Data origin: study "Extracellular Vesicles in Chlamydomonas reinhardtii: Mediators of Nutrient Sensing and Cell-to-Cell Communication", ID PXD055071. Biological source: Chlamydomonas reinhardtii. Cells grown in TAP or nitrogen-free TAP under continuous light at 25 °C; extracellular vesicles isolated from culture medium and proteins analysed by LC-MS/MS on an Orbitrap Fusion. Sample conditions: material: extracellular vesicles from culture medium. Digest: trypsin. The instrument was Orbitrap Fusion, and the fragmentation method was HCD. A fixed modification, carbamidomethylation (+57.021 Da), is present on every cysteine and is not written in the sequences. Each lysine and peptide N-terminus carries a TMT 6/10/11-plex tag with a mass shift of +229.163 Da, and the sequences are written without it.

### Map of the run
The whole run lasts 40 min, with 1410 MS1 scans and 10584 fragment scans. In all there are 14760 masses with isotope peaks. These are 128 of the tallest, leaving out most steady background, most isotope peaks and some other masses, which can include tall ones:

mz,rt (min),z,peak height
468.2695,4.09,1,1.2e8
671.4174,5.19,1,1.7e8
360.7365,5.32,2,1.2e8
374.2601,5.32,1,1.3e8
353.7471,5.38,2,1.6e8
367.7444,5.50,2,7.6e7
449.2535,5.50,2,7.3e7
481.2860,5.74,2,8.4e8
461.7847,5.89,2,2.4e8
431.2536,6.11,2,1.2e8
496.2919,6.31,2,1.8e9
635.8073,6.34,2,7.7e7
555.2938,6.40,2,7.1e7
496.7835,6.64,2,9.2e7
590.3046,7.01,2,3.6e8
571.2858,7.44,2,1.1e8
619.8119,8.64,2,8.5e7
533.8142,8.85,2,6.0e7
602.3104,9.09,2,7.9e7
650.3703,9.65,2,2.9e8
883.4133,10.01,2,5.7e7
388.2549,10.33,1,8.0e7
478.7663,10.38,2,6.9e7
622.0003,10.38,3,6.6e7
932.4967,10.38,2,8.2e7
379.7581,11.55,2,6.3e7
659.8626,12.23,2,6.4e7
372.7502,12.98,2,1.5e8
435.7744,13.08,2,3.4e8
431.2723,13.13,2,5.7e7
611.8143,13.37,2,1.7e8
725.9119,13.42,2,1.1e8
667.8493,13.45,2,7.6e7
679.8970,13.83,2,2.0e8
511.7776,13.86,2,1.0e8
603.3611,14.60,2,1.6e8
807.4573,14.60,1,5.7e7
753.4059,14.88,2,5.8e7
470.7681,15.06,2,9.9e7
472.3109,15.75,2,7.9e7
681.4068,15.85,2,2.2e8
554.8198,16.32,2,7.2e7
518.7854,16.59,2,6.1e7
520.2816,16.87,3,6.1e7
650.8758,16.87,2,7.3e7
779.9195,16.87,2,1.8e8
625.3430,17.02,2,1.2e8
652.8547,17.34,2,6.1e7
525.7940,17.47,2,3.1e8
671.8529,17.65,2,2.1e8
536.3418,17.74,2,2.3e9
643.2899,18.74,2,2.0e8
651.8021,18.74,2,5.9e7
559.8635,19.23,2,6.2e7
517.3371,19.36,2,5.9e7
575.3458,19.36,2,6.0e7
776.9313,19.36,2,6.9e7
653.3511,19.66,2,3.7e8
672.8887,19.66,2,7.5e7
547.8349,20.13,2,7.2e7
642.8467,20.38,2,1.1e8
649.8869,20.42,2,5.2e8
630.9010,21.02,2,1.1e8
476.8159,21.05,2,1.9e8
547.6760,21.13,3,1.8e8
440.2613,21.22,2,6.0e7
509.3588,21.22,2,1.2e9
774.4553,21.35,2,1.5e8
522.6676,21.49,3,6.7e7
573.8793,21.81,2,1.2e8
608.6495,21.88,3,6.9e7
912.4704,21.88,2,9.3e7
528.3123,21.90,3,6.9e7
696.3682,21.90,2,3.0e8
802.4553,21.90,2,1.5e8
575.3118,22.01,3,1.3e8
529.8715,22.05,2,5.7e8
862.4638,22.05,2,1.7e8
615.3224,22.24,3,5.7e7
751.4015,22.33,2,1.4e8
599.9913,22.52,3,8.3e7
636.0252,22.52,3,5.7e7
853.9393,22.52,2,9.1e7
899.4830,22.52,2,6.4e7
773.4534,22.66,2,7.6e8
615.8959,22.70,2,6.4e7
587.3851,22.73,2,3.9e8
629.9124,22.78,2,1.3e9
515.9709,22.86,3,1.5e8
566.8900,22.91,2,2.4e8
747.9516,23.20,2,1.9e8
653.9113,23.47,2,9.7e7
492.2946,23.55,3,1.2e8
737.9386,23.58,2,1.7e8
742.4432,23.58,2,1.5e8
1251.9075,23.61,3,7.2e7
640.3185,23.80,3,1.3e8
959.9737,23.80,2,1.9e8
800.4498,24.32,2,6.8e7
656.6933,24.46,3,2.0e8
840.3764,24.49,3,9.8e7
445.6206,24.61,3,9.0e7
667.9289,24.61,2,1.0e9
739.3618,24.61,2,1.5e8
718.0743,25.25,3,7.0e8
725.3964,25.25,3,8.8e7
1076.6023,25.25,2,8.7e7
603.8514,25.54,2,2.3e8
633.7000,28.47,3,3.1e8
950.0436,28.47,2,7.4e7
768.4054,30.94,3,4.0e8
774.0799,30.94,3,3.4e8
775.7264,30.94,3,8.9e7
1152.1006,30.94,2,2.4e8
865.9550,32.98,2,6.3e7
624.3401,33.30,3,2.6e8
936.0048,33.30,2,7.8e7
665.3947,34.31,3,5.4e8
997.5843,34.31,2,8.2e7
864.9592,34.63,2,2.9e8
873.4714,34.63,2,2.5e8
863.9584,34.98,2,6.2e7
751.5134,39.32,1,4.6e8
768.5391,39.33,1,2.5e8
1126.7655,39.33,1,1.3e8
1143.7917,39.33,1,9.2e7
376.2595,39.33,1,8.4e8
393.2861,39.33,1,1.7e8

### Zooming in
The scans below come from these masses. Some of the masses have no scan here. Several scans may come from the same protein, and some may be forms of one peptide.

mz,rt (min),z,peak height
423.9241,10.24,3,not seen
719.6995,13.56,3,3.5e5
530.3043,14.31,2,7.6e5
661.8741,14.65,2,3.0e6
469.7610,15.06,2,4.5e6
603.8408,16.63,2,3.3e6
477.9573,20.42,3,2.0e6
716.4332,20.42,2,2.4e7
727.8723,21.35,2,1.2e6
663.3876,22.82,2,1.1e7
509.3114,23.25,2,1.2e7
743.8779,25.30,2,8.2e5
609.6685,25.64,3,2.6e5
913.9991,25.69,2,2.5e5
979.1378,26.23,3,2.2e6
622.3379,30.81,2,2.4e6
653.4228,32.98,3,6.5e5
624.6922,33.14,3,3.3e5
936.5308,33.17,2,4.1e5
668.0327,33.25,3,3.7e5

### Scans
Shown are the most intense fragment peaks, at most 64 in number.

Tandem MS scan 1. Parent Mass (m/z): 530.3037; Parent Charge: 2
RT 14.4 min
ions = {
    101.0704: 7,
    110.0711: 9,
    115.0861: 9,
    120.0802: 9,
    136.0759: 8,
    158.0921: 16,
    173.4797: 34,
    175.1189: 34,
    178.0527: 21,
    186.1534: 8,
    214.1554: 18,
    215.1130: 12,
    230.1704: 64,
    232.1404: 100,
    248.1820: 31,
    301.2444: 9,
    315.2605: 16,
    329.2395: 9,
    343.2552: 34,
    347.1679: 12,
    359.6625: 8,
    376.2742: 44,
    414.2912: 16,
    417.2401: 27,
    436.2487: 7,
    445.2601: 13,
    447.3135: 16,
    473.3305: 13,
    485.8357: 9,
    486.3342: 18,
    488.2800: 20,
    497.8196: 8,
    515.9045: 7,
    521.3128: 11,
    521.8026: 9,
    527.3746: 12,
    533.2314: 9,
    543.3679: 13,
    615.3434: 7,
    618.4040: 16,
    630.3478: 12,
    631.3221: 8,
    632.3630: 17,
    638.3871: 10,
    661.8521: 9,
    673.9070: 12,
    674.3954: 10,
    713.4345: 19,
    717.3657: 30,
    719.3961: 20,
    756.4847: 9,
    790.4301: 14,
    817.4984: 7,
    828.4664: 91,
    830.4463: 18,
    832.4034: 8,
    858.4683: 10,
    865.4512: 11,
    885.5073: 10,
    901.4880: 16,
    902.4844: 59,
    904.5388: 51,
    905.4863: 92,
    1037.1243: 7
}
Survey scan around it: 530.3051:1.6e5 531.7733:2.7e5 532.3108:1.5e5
Sequence: LAIGEDGR (moderate, 80%) or something else (very weak, 20%)
Protein: Uncharacterized protein (CHLRE_08g382800v5, A0A2K3DI58), if the peptide is right
Peak identities: y2 at 232.14, b6 at 828.47, intact tag at 230.17, y1 at 175.12, b1 at 343.26, b5 at 713.43, y1-NH3 at 158.09, b2 at 414.29, a1 at 315.26, y3 at 347.17, y2-NH3 at 215.11, b3 at 527.37, y5 at 533.23

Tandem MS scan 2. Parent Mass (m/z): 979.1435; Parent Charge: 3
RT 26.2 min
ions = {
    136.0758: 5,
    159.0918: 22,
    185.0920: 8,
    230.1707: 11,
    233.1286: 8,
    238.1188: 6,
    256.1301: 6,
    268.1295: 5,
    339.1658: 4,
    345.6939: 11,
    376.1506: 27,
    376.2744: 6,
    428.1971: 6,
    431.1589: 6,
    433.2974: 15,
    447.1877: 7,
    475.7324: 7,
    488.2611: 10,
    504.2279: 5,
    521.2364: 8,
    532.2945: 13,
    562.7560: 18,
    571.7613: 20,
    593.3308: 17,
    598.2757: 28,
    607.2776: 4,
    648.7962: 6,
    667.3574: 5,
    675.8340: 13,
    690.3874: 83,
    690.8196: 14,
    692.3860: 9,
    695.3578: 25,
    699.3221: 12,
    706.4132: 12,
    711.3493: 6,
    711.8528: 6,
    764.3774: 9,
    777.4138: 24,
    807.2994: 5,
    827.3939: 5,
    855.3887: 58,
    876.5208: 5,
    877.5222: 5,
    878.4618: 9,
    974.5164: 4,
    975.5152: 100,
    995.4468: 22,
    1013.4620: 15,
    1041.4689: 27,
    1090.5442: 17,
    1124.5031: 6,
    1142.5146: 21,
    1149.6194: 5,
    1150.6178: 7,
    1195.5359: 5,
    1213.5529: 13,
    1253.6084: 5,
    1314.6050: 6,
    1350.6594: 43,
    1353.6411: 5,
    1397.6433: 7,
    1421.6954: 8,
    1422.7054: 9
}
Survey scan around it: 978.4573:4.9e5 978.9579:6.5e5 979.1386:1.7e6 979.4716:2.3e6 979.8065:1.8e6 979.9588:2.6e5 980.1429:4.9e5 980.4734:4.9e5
Sequence: STNYCWTATTVAPYDPTSPCGK (very strong, 99%)
Protein: Pherophorin domain-containing protein (CHLRE_12g549000v5, A8IYF5)
Peak identities: y7 at 975.52, y4 at 690.39, b5 at 855.39, y10 at 1350.66, b6 at 1041.47, int. PYD at 376.15, b4 at 695.36, y5 at 777.41, W immonium at 159.09, b7 at 1142.51, y8 at 1090.54, y3 at 593.33, y2 at 433.30, y10^2 at 675.83, b3 at 532.29, b8 at 1213.55, intact tag at 230.17, y4^2 at 345.69, y7^2 at 488.26, y6 at 878.46, y11+i at 1422.71, y11 at 1421.70, int. SP at 185.09, int. APYD at 447.19, b10-H2O at 1397.64, b9 at 1314.61, y11^2+i at 711.85, y1 at 376.27, b7-H2O at 1124.50, y11^2 at 711.35, a5 at 827.39, y9 at 1253.61, Y immonium at 136.08, b8-H2O at 1195.54

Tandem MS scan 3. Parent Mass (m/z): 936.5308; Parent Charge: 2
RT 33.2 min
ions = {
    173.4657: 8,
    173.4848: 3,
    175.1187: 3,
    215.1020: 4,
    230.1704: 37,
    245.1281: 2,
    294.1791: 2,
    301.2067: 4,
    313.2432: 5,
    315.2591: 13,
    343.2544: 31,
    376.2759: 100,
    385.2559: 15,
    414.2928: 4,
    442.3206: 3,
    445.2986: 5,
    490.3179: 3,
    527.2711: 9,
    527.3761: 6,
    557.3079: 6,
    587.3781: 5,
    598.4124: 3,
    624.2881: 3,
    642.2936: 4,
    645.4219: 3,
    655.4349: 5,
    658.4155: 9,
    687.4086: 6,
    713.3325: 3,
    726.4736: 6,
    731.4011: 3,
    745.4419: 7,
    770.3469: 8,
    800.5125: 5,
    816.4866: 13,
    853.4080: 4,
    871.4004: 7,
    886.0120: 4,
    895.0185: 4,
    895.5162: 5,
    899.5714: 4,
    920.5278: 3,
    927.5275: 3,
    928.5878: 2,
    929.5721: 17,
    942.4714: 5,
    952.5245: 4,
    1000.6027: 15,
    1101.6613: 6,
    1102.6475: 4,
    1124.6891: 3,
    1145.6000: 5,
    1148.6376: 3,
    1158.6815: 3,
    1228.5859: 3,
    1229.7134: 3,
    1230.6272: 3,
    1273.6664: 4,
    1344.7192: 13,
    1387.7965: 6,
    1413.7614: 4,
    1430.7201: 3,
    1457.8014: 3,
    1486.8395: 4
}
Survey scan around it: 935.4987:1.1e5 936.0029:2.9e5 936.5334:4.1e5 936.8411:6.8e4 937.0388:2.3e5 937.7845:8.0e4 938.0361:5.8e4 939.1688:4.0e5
Sequence: LVSLYDLDAYNK (very strong, 99%)
Protein: Dynein alpha chain, flagellar outer arm (ODA11, Q39610)
Peak identities: y1 at 376.28, intact tag at 230.17, b1 at 343.25, a1 at 315.26, y6 at 952.52, prec-H2O^2 at 927.53, b6 at 920.53, b8 at 1148.64, y8 at 1230.63, y10 at 1430.72, y2 at 490.32, b2 at 442.32

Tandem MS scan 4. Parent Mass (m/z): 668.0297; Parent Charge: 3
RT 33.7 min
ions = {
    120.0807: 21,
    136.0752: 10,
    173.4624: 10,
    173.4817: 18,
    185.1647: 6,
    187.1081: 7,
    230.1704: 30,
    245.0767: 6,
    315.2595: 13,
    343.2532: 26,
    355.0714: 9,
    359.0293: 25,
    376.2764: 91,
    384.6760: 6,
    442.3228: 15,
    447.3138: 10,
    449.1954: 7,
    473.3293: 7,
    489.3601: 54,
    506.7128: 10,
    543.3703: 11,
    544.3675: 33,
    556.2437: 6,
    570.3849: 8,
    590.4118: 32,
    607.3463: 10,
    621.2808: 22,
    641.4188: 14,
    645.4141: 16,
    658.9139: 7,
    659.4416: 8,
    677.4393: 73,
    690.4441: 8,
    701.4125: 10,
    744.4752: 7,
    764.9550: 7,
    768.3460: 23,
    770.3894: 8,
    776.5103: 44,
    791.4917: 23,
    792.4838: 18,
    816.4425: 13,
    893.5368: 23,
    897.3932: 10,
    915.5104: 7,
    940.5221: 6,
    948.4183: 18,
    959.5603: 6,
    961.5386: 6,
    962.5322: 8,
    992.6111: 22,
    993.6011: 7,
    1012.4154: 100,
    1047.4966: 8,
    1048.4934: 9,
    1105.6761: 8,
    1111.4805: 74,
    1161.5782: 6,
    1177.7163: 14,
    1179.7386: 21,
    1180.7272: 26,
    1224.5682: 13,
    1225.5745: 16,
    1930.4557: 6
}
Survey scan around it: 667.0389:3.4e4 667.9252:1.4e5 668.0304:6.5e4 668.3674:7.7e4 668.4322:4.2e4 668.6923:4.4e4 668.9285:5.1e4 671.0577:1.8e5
Sequence: DM(+15.99)EFEDVIVSTIK as its M+2 isotope (very strong, 99%)
Protein: Dynein alpha chain, flagellar outer arm (ODA11, Q39610)
Peak identities: b6 at 1012.42, y1 at 376.28, b7 at 1111.48, y4 at 677.44, y2 at 489.36, y5 at 776.51, y3 at 590.41, intact tag at 230.17, b4 at 768.35, b3 at 621.28, F immonium at 120.08, b6-CH4SO at 948.42, b8+i at 1225.57, b8 at 1224.57, b5 at 897.39, int. VS at 187.11, int. ED at 245.08

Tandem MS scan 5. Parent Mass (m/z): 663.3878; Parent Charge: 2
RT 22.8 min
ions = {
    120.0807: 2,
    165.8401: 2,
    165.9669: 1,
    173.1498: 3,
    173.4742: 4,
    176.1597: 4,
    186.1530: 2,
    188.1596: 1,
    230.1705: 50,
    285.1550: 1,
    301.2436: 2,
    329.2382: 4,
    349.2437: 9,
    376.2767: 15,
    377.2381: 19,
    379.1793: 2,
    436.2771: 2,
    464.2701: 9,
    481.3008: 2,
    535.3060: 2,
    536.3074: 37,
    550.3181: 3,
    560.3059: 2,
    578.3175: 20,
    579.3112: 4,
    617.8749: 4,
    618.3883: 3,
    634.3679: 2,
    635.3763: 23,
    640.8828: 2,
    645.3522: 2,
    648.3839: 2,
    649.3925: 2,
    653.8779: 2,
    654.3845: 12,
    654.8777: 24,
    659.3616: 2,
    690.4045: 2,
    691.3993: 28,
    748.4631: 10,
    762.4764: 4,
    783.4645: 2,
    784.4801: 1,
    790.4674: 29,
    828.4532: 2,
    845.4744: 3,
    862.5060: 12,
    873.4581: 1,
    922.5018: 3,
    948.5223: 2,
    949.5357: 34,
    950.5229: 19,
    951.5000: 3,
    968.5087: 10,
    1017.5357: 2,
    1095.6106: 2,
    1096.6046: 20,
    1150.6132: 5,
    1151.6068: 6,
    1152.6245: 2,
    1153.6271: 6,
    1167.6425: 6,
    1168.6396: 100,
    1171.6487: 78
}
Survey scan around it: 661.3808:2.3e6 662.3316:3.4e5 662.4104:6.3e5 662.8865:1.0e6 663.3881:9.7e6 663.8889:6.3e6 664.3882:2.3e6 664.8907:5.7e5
Sequence: FSNLVCK (very strong, 99%)
Protein: Small ribosomal subunit protein uS13 (RPS18, P49202)
Peak identities: intact tag at 230.17, y2 at 536.31, y6 at 949.54, b5 at 790.47, b4 at 691.40, prec-NH3^2 at 654.88, y3 at 635.38, b3 at 578.32, b1 at 377.24, y1 at 376.28, prec-H2O^2 at 654.38, y5 at 862.51, y4 at 748.46, b2 at 464.27, a1 at 349.24, a5 at 762.48, a3 at 550.32, y5-NH3 at 845.47, a2 at 436.28, F immonium at 120.08, b3-H2O at 560.31

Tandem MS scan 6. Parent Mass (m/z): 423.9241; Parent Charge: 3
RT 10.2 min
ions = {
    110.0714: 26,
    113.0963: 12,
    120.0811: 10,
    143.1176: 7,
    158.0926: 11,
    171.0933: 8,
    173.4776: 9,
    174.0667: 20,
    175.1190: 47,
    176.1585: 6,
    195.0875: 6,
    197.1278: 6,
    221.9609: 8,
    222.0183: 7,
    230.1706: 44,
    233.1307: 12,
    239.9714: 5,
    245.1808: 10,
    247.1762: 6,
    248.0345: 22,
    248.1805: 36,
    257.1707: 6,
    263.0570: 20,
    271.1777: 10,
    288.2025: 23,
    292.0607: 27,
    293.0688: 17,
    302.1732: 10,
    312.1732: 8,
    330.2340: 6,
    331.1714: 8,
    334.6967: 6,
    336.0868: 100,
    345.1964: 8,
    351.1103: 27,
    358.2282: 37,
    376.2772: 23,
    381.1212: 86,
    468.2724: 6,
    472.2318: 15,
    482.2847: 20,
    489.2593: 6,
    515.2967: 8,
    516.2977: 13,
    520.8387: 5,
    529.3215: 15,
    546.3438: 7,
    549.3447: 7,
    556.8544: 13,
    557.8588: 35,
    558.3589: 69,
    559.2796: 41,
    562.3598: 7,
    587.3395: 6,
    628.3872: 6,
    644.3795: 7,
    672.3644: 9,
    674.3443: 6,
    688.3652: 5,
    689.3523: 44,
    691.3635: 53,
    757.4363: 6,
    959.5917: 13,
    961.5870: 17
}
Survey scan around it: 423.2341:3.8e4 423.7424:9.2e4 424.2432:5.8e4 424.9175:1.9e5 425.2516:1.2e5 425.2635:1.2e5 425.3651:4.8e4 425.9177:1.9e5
Sequence: AVEVEHK (very weak, 35%) or something else (moderate, 65%)
Protein: Dynein alpha chain, flagellar outer arm (ODA11, Q39610), if the peptide is right
Peak identities: intact tag at 230.17, H immonium at 110.07, y1 at 376.28, b3 at 529.32, y2^2 at 257.17, b4 at 628.39, b5 at 757.44

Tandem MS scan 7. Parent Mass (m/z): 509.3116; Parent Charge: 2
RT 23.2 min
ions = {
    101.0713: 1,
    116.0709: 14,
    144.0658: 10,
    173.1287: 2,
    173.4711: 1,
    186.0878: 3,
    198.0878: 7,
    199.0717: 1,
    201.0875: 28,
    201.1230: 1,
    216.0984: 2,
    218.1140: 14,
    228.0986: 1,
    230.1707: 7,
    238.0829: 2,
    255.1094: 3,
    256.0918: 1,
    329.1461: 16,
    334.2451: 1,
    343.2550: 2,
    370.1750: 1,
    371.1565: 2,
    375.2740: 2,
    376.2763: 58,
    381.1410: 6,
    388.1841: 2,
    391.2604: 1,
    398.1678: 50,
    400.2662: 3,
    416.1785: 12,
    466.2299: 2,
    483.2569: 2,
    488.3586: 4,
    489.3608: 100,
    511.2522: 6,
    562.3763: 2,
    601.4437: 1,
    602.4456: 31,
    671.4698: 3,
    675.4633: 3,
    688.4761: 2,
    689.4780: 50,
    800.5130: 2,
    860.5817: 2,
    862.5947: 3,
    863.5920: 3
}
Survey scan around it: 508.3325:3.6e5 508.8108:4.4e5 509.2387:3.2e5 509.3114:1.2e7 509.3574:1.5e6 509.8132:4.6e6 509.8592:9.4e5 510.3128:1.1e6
Sequence: no peptide assigned

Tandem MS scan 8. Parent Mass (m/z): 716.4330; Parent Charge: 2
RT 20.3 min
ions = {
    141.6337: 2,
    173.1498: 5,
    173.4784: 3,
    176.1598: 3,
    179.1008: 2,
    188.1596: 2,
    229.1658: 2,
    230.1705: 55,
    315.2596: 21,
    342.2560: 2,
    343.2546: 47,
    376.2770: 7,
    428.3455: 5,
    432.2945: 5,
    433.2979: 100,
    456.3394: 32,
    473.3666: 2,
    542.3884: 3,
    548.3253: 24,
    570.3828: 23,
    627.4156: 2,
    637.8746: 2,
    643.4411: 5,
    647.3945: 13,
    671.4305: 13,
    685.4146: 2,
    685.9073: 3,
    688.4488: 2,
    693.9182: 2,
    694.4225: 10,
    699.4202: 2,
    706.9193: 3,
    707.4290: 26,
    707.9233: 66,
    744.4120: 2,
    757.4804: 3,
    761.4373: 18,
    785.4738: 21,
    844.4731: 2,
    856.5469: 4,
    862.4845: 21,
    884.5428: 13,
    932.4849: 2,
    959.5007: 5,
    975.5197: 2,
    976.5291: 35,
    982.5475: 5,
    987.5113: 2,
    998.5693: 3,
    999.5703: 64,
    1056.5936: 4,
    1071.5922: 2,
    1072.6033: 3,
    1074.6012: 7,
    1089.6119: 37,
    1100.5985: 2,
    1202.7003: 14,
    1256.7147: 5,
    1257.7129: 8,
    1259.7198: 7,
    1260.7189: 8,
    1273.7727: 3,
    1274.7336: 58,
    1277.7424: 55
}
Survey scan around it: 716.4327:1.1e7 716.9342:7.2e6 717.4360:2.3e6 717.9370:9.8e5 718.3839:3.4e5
Sequence: LLNTNVDGK (very strong, 99%)
Protein: Small ribosomal subunit protein uS13 (RPS18, P49202)
Peak identities: y2 at 433.30, prec-NH3^2 at 707.92, b7 at 999.57, intact tag at 230.17, b1 at 343.25, y8 at 1089.61, y7 at 976.53, b2 at 456.34, prec-H2O^2 at 707.43, y3 at 548.33, b3 at 570.38, y6 at 862.48, a1 at 315.26, b5 at 785.47, y5 at 761.44, b4 at 671.43, y4 at 647.39, b6 at 884.54, y1 at 376.28, a2 at 428.35, b7-NH3 at 982.55, y7-NH3 at 959.50, a6 at 856.55, b8 at 1056.59, a3 at 542.39, a5 at 757.48, y5-NH3 at 744.41, y6-H2O at 844.47, y8-H2O at 1071.59

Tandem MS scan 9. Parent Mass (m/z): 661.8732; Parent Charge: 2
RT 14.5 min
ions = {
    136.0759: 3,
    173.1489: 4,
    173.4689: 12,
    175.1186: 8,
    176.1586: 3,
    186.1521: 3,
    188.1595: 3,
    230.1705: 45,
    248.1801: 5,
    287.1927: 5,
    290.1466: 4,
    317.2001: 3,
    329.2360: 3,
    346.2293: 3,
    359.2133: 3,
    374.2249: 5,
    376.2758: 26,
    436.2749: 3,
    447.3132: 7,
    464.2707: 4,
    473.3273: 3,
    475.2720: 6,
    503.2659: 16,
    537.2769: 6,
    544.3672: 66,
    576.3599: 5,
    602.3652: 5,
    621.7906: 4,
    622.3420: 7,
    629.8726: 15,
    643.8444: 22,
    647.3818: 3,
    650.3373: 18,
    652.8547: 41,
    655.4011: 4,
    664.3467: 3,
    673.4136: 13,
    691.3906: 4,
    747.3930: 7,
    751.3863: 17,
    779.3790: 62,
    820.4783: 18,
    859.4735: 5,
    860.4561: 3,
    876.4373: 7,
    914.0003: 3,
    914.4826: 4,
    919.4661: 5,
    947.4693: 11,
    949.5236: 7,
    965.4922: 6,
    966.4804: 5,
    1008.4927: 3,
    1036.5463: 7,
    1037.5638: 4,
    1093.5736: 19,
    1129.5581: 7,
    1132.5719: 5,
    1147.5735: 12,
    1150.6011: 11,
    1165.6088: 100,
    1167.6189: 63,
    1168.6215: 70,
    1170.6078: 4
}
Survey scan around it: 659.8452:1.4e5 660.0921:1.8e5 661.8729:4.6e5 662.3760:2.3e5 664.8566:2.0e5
Sequence: GSEFEPAK (very strong, 99%)
Protein: Nudix hydrolase domain-containing protein (CHLRE_12g551800v5, A0A2K3D649)
Peak identities: y3 at 544.37, b5 at 779.38, intact tag at 230.17, y1 at 376.28, y5 at 820.48, b4 at 650.34, a5 at 751.39, b3 at 503.27, y4 at 673.41, b7 at 947.47, y7 at 1036.55, b6 at 876.44, y2 at 447.31, y6 at 949.52, a4 at 622.34, b1 at 287.19, b2 at 374.22, y4-H2O at 655.40, a2 at 346.23

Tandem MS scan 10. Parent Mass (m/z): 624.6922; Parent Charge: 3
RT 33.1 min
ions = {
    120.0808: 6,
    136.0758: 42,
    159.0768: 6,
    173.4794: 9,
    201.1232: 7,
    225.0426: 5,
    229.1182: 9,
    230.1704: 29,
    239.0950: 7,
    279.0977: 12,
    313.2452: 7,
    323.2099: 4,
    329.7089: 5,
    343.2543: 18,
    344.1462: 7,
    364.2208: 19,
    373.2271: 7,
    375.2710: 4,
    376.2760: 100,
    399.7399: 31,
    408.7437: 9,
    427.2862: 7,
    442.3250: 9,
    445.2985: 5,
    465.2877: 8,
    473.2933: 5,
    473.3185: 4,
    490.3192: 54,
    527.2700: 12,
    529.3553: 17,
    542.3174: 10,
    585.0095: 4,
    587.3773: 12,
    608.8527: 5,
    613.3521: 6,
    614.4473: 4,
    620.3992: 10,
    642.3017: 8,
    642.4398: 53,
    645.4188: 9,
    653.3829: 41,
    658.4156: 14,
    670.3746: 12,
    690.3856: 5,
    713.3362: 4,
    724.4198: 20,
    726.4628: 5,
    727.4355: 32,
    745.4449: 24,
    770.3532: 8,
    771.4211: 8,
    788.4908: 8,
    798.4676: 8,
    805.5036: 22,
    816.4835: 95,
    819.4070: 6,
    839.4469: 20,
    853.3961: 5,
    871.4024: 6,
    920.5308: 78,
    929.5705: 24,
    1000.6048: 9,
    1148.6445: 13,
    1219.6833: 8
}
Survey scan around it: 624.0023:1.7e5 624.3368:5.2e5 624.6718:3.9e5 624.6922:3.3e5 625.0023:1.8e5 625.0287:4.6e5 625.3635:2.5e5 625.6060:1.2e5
Same neutral mass as scan 3, in a different charge state and at about the same time. Shared peaks include that scan's b1, b2, b6, b8, y1 and y2.
Sequence: LVSLYDLDAYNK (very strong, 99%)
Protein: Dynein alpha chain, flagellar outer arm (ODA11, Q39610)
Peak identities: y1 at 376.28, b6 at 920.53, y2 at 490.32, b4 at 642.44, Y immonium at 136.08, y3 at 653.38, intact tag at 230.17, b5 at 805.50, y5 at 839.45, y4 at 724.42, b1 at 343.25, b3 at 529.36, b8 at 1148.64, int. YD at 279.10, b2 at 442.33, int. DL at 229.12, b9 at 1219.68, int. SL at 201.12, int. DLD at 344.15, y2-NH3 at 473.29, a4 at 614.45

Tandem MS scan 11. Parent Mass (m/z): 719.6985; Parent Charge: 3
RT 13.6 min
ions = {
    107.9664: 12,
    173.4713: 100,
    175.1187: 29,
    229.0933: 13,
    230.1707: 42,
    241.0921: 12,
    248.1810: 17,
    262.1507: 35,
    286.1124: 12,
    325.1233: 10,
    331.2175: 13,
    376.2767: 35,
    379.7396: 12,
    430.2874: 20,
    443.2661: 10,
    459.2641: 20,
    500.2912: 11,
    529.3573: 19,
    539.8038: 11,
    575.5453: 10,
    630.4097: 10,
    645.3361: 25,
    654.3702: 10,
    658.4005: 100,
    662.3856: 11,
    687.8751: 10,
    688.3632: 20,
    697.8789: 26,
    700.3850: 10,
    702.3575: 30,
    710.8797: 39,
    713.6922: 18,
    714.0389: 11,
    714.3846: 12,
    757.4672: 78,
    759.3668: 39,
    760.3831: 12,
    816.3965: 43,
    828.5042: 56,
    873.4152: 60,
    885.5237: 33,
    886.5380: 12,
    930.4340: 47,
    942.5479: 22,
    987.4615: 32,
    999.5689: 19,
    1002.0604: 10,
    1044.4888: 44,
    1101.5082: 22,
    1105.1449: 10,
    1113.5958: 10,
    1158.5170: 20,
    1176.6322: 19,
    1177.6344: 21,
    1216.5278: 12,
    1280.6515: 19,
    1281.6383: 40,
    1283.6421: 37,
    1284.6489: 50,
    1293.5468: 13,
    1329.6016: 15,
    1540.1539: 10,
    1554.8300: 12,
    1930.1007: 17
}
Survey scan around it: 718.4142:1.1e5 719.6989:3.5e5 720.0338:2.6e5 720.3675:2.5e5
Sequence: TVVEVAGGGGGGGGGGGGGENAVR (very strong, 99%)
Protein: Dynein alpha chain, flagellar outer arm (ODA11, Q39610)
Peak identities: b4 at 658.40, b5 at 757.47, y10 at 873.42, b6 at 828.50, b14 at 1284.65, y11 at 930.43, y13 at 1044.49, y9 at 816.40, intact tag at 230.17, y8 at 759.37, b7 at 885.52, y12 at 987.46, y7 at 702.36, y1 at 175.12, y6 at 645.34, y14 at 1101.51, b8 at 942.55, y4 at 459.26, b2 at 430.29, y15 at 1158.52, b3 at 529.36, b9 at 999.57, prec-H2O^3 at 713.69, y18 at 1329.60, int. GGGG at 229.09, b1 at 331.22, b11 at 1113.60

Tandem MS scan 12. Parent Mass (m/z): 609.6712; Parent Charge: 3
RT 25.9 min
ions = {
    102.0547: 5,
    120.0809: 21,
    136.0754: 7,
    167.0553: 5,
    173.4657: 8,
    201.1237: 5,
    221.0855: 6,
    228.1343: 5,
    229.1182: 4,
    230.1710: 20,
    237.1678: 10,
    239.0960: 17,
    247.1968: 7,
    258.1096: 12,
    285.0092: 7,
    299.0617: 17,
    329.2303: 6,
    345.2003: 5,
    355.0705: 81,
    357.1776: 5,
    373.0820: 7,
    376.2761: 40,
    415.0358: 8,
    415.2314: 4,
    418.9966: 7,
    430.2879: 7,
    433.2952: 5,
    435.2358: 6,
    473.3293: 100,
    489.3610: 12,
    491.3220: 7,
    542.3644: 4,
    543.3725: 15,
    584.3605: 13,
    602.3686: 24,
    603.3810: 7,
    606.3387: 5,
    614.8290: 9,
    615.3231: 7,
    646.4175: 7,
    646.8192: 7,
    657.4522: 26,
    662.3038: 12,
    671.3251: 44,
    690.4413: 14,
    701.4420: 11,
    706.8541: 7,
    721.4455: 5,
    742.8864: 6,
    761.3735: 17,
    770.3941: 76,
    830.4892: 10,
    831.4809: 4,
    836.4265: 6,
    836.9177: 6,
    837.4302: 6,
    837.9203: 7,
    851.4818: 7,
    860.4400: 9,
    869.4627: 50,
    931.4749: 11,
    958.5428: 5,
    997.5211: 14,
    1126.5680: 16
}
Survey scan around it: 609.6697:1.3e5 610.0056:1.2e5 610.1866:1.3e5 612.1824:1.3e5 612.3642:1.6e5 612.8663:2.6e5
Sequence: YYDVVQEVEPK (very strong, 99%)
Protein: Dynein alpha chain, flagellar outer arm (ODA11, Q39610)
Peak identities: y2 at 473.33, b4 at 770.39, b5 at 869.46, b3 at 671.33, y1 at 376.28, y3 at 602.37, intact tag at 230.17, b7 at 1126.57, b6 at 997.52, y3-H2O at 584.36, int. QE at 258.11, y4 at 701.44, y2^2 at 237.17, y5 at 830.49, Y immonium at 136.08, y6 at 958.54, int. EV-CO at 201.12, E immonium at 102.05, int. VQE at 357.18, int. VQ at 228.13, int. EV at 229.12

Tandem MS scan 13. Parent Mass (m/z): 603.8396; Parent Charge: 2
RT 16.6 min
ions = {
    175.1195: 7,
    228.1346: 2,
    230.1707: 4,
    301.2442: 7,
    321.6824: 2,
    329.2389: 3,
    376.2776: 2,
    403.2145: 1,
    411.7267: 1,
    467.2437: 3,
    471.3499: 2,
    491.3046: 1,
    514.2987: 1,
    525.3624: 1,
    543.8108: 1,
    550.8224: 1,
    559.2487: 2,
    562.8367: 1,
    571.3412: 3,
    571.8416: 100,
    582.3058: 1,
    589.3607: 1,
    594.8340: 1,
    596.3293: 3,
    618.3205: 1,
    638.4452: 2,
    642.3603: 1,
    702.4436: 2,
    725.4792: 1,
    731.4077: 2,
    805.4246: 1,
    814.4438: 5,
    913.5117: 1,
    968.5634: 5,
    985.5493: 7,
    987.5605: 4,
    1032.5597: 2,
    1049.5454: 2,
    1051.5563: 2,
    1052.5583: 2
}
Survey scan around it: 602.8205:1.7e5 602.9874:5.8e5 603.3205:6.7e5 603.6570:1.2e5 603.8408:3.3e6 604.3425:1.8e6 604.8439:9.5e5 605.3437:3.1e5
Sequence: VM(+15.99)ILSQDR (very strong, 99%)
Protein: Ribosomal protein S1 homologue (S1, Q70DX8)
Peak identities: prec-CH4SO^2 at 571.84, a1 at 301.24, y1 at 175.12, y7-CH4SO at 814.44, b7-CH4SO at 968.56, intact tag at 230.17, b3-H2O at 571.34, b1 at 329.24, b7 at 1032.56, b4-CH4SO at 638.45, b4 at 702.44, y6 at 731.41, b3 at 589.36, b3-CH4SO at 525.36, y5 at 618.32, b5-CH4SO at 725.48, prec-H2O^2 at 594.83

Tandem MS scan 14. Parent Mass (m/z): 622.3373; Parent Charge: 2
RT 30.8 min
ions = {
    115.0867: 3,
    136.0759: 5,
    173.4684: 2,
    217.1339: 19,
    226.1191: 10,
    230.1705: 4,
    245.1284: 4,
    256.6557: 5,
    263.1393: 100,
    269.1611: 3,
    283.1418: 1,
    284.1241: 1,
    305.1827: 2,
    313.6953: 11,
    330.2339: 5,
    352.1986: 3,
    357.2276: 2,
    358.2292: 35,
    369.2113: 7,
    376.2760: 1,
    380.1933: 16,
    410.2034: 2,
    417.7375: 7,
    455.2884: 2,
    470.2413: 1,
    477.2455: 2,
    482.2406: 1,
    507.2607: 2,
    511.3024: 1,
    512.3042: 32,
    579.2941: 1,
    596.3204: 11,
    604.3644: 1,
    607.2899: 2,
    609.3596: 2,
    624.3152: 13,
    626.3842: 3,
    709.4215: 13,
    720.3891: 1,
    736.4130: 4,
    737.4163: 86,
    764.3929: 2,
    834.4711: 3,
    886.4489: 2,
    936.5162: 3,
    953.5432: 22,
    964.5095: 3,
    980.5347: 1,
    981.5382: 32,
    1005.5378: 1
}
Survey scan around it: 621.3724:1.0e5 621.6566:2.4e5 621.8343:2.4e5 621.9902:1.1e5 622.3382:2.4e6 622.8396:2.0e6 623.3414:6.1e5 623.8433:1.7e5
Sequence: QPGPQPFPF (very strong, 99%)
Protein: Pherophorin domain-containing protein (CHLRE_12g549000v5, A8IYF5)
Peak identities: y2 at 263.14, b5 at 737.42, b1 at 358.23, b3 at 512.30, b7 at 981.54, a7 at 953.54, int. PGPQ at 380.19, int. PGPQPF at 624.32, a5 at 709.42, int. PQ at 226.12, a1 at 330.23, intact tag at 230.17, y2-H2O at 245.13, b6 at 834.47, b7-NH3 at 964.51, b4 at 609.36, y4 at 507.26, y8 at 886.45, b2 at 455.29, y3 at 410.20, int. PGPQP at 477.25, int. GPQ at 283.14, int. PQPF at 470.24, b5-NH3 at 720.39

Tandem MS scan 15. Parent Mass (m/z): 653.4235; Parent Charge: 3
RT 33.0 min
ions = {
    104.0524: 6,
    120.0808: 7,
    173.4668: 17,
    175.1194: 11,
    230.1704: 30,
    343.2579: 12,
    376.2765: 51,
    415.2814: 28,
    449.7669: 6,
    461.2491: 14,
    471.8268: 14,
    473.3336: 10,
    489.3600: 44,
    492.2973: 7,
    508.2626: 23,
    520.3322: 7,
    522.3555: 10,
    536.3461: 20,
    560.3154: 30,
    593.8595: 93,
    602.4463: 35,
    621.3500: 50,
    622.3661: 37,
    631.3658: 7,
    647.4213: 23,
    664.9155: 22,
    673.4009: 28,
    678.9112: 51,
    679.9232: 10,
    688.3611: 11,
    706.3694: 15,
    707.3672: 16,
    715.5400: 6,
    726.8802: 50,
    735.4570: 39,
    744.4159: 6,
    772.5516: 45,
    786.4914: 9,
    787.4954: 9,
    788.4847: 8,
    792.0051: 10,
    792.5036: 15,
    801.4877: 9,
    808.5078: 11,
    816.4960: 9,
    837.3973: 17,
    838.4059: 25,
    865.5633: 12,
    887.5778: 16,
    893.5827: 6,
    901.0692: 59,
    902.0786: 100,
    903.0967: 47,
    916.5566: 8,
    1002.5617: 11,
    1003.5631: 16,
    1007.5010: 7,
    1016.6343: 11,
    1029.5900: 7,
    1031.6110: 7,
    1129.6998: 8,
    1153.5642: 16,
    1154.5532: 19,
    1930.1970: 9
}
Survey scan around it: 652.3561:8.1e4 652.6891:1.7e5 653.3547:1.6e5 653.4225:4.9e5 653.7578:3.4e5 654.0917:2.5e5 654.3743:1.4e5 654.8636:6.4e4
Sequence: LKELEDGLLLK (very strong, 99%)
Protein: Dynein alpha chain, flagellar outer arm (ODA11, Q39610)
Peak identities: b6^2 at 593.86, y1 at 376.28, b8^2 at 678.91, y5 at 772.55, y2 at 489.36, b9^2 at 735.46, b7^2 at 622.37, y3 at 602.45, intact tag at 230.17, b3^2 at 415.28, prec-H2O^3 at 647.42, b5^2 at 536.35, y6 at 887.58, b10^2+i at 792.50, b4^2 at 471.83, b1 at 343.26, y7 at 1016.63, y10^2 at 808.51, b10^2 at 792.01, y8 at 1129.70, y4 at 715.54

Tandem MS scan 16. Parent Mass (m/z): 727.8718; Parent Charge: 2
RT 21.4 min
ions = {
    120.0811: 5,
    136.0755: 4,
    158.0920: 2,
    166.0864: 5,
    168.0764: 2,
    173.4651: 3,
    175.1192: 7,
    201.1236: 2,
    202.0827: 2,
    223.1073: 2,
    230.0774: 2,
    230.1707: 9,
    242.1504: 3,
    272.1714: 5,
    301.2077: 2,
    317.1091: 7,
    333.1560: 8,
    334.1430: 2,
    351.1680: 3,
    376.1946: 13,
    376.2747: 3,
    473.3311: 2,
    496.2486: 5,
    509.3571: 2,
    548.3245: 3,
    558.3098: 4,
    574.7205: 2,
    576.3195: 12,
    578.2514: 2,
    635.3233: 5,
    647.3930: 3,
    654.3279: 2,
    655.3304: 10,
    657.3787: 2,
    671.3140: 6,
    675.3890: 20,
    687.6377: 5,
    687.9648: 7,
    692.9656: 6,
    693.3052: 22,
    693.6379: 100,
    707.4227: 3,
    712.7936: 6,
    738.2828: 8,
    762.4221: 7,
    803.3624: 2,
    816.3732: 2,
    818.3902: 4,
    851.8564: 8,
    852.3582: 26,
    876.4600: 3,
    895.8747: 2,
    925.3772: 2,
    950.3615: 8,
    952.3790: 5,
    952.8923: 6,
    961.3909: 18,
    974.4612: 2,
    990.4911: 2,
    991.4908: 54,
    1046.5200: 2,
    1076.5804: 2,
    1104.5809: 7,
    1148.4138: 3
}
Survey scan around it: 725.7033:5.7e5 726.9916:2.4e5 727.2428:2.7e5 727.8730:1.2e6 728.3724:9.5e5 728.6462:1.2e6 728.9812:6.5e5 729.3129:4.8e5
Sequence: ASSTVSNDIQGF (very strong, 99%)
Protein: Ribosomal protein S1 homologue (S1, Q70DX8)
Peak identities: b8 at 991.49, b5 at 675.39, b4 at 576.32, intact tag at 230.17, y3-H2O at 333.16, b9 at 1104.58, int. SND at 317.11, b6 at 762.42, y1 at 166.09, F immonium at 120.08, b4-H2O at 558.31, a4 at 548.32, b7 at 876.46, a5 at 647.39, y3 at 351.17, b8-NH3 at 974.46, a9 at 1076.58, y3-NH3 at 334.14, b5-H2O at 657.38, b1 at 301.21, y2 at 223.11

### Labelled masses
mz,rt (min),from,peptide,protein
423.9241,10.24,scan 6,AVEVEHK (only a guess),"ODA11, if the peptide is right"
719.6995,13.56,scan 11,TVVEVAGGGGGGGGGGGGGENAVR,ODA11
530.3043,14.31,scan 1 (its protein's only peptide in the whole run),LAIGEDGR (uncertain),"Uncharacterized protein (A0A2K3DI58), if the peptide is right (rests on one peptide)"
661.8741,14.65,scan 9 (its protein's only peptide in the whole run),GSEFEPAK,Nudix hydrolase domain-containing protein (A0A2K3D649) (rests on one peptide)
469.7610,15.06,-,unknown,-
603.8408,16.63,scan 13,VM(+15.99)ILSQDR,Ribosomal protein S1 homologue (Q70DX8)
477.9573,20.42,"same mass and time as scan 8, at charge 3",LLNTNVDGK,RPS18
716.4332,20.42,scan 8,LLNTNVDGK,RPS18
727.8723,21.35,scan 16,ASSTVSNDIQGF,Ribosomal protein S1 homologue (Q70DX8)
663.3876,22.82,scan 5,FSNLVCK,RPS18
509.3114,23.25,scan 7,unknown,-
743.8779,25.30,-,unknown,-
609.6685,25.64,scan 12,YYDVVQEVEPK,ODA11
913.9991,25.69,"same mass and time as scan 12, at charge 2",YYDVVQEVEPK,ODA11
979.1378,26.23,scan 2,STNYCWTATTVAPYDPTSPCGK,Pherophorin domain-containing protein (A8IYF5)
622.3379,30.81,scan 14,QPGPQPFPF,Pherophorin domain-containing protein (A8IYF5)
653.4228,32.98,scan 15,LKELEDGLLLK,ODA11
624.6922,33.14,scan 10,LVSLYDLDAYNK,ODA11
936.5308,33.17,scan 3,LVSLYDLDAYNK,ODA11
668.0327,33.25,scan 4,DM(+15.99)EFEDVIVSTIK as its M+2 isotope,ODA11

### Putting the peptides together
- Scans 2 and 14: 2 peptides of Pherophorin domain-containing protein (CHLRE_12g549000v5, A8IYF5). These scans cover residues 339-347 and 375-396 of its 493 residues.
- Scans 3, 4, 10, 11, 12 and 15: 5 peptides of Dynein alpha chain, flagellar outer arm (ODA11, Q39610). These scans cover residues 1976-1988, 2608-2619, 3168-3178, 3510-3520 and 4200-4223 of its 4499 residues. Scan 6 may belong here too.
- Scans 5 and 8: 2 peptides of Small ribosomal subunit protein uS13 (RPS18, P49202). These scans cover residues 16-24 and 41-47 of its 153 residues.
- Scans 13 and 16: 2 peptides of Ribosomal protein S1 homologue (S1, Q70DX8). These scans cover residues 297-308 and 362-369 of its 436 residues.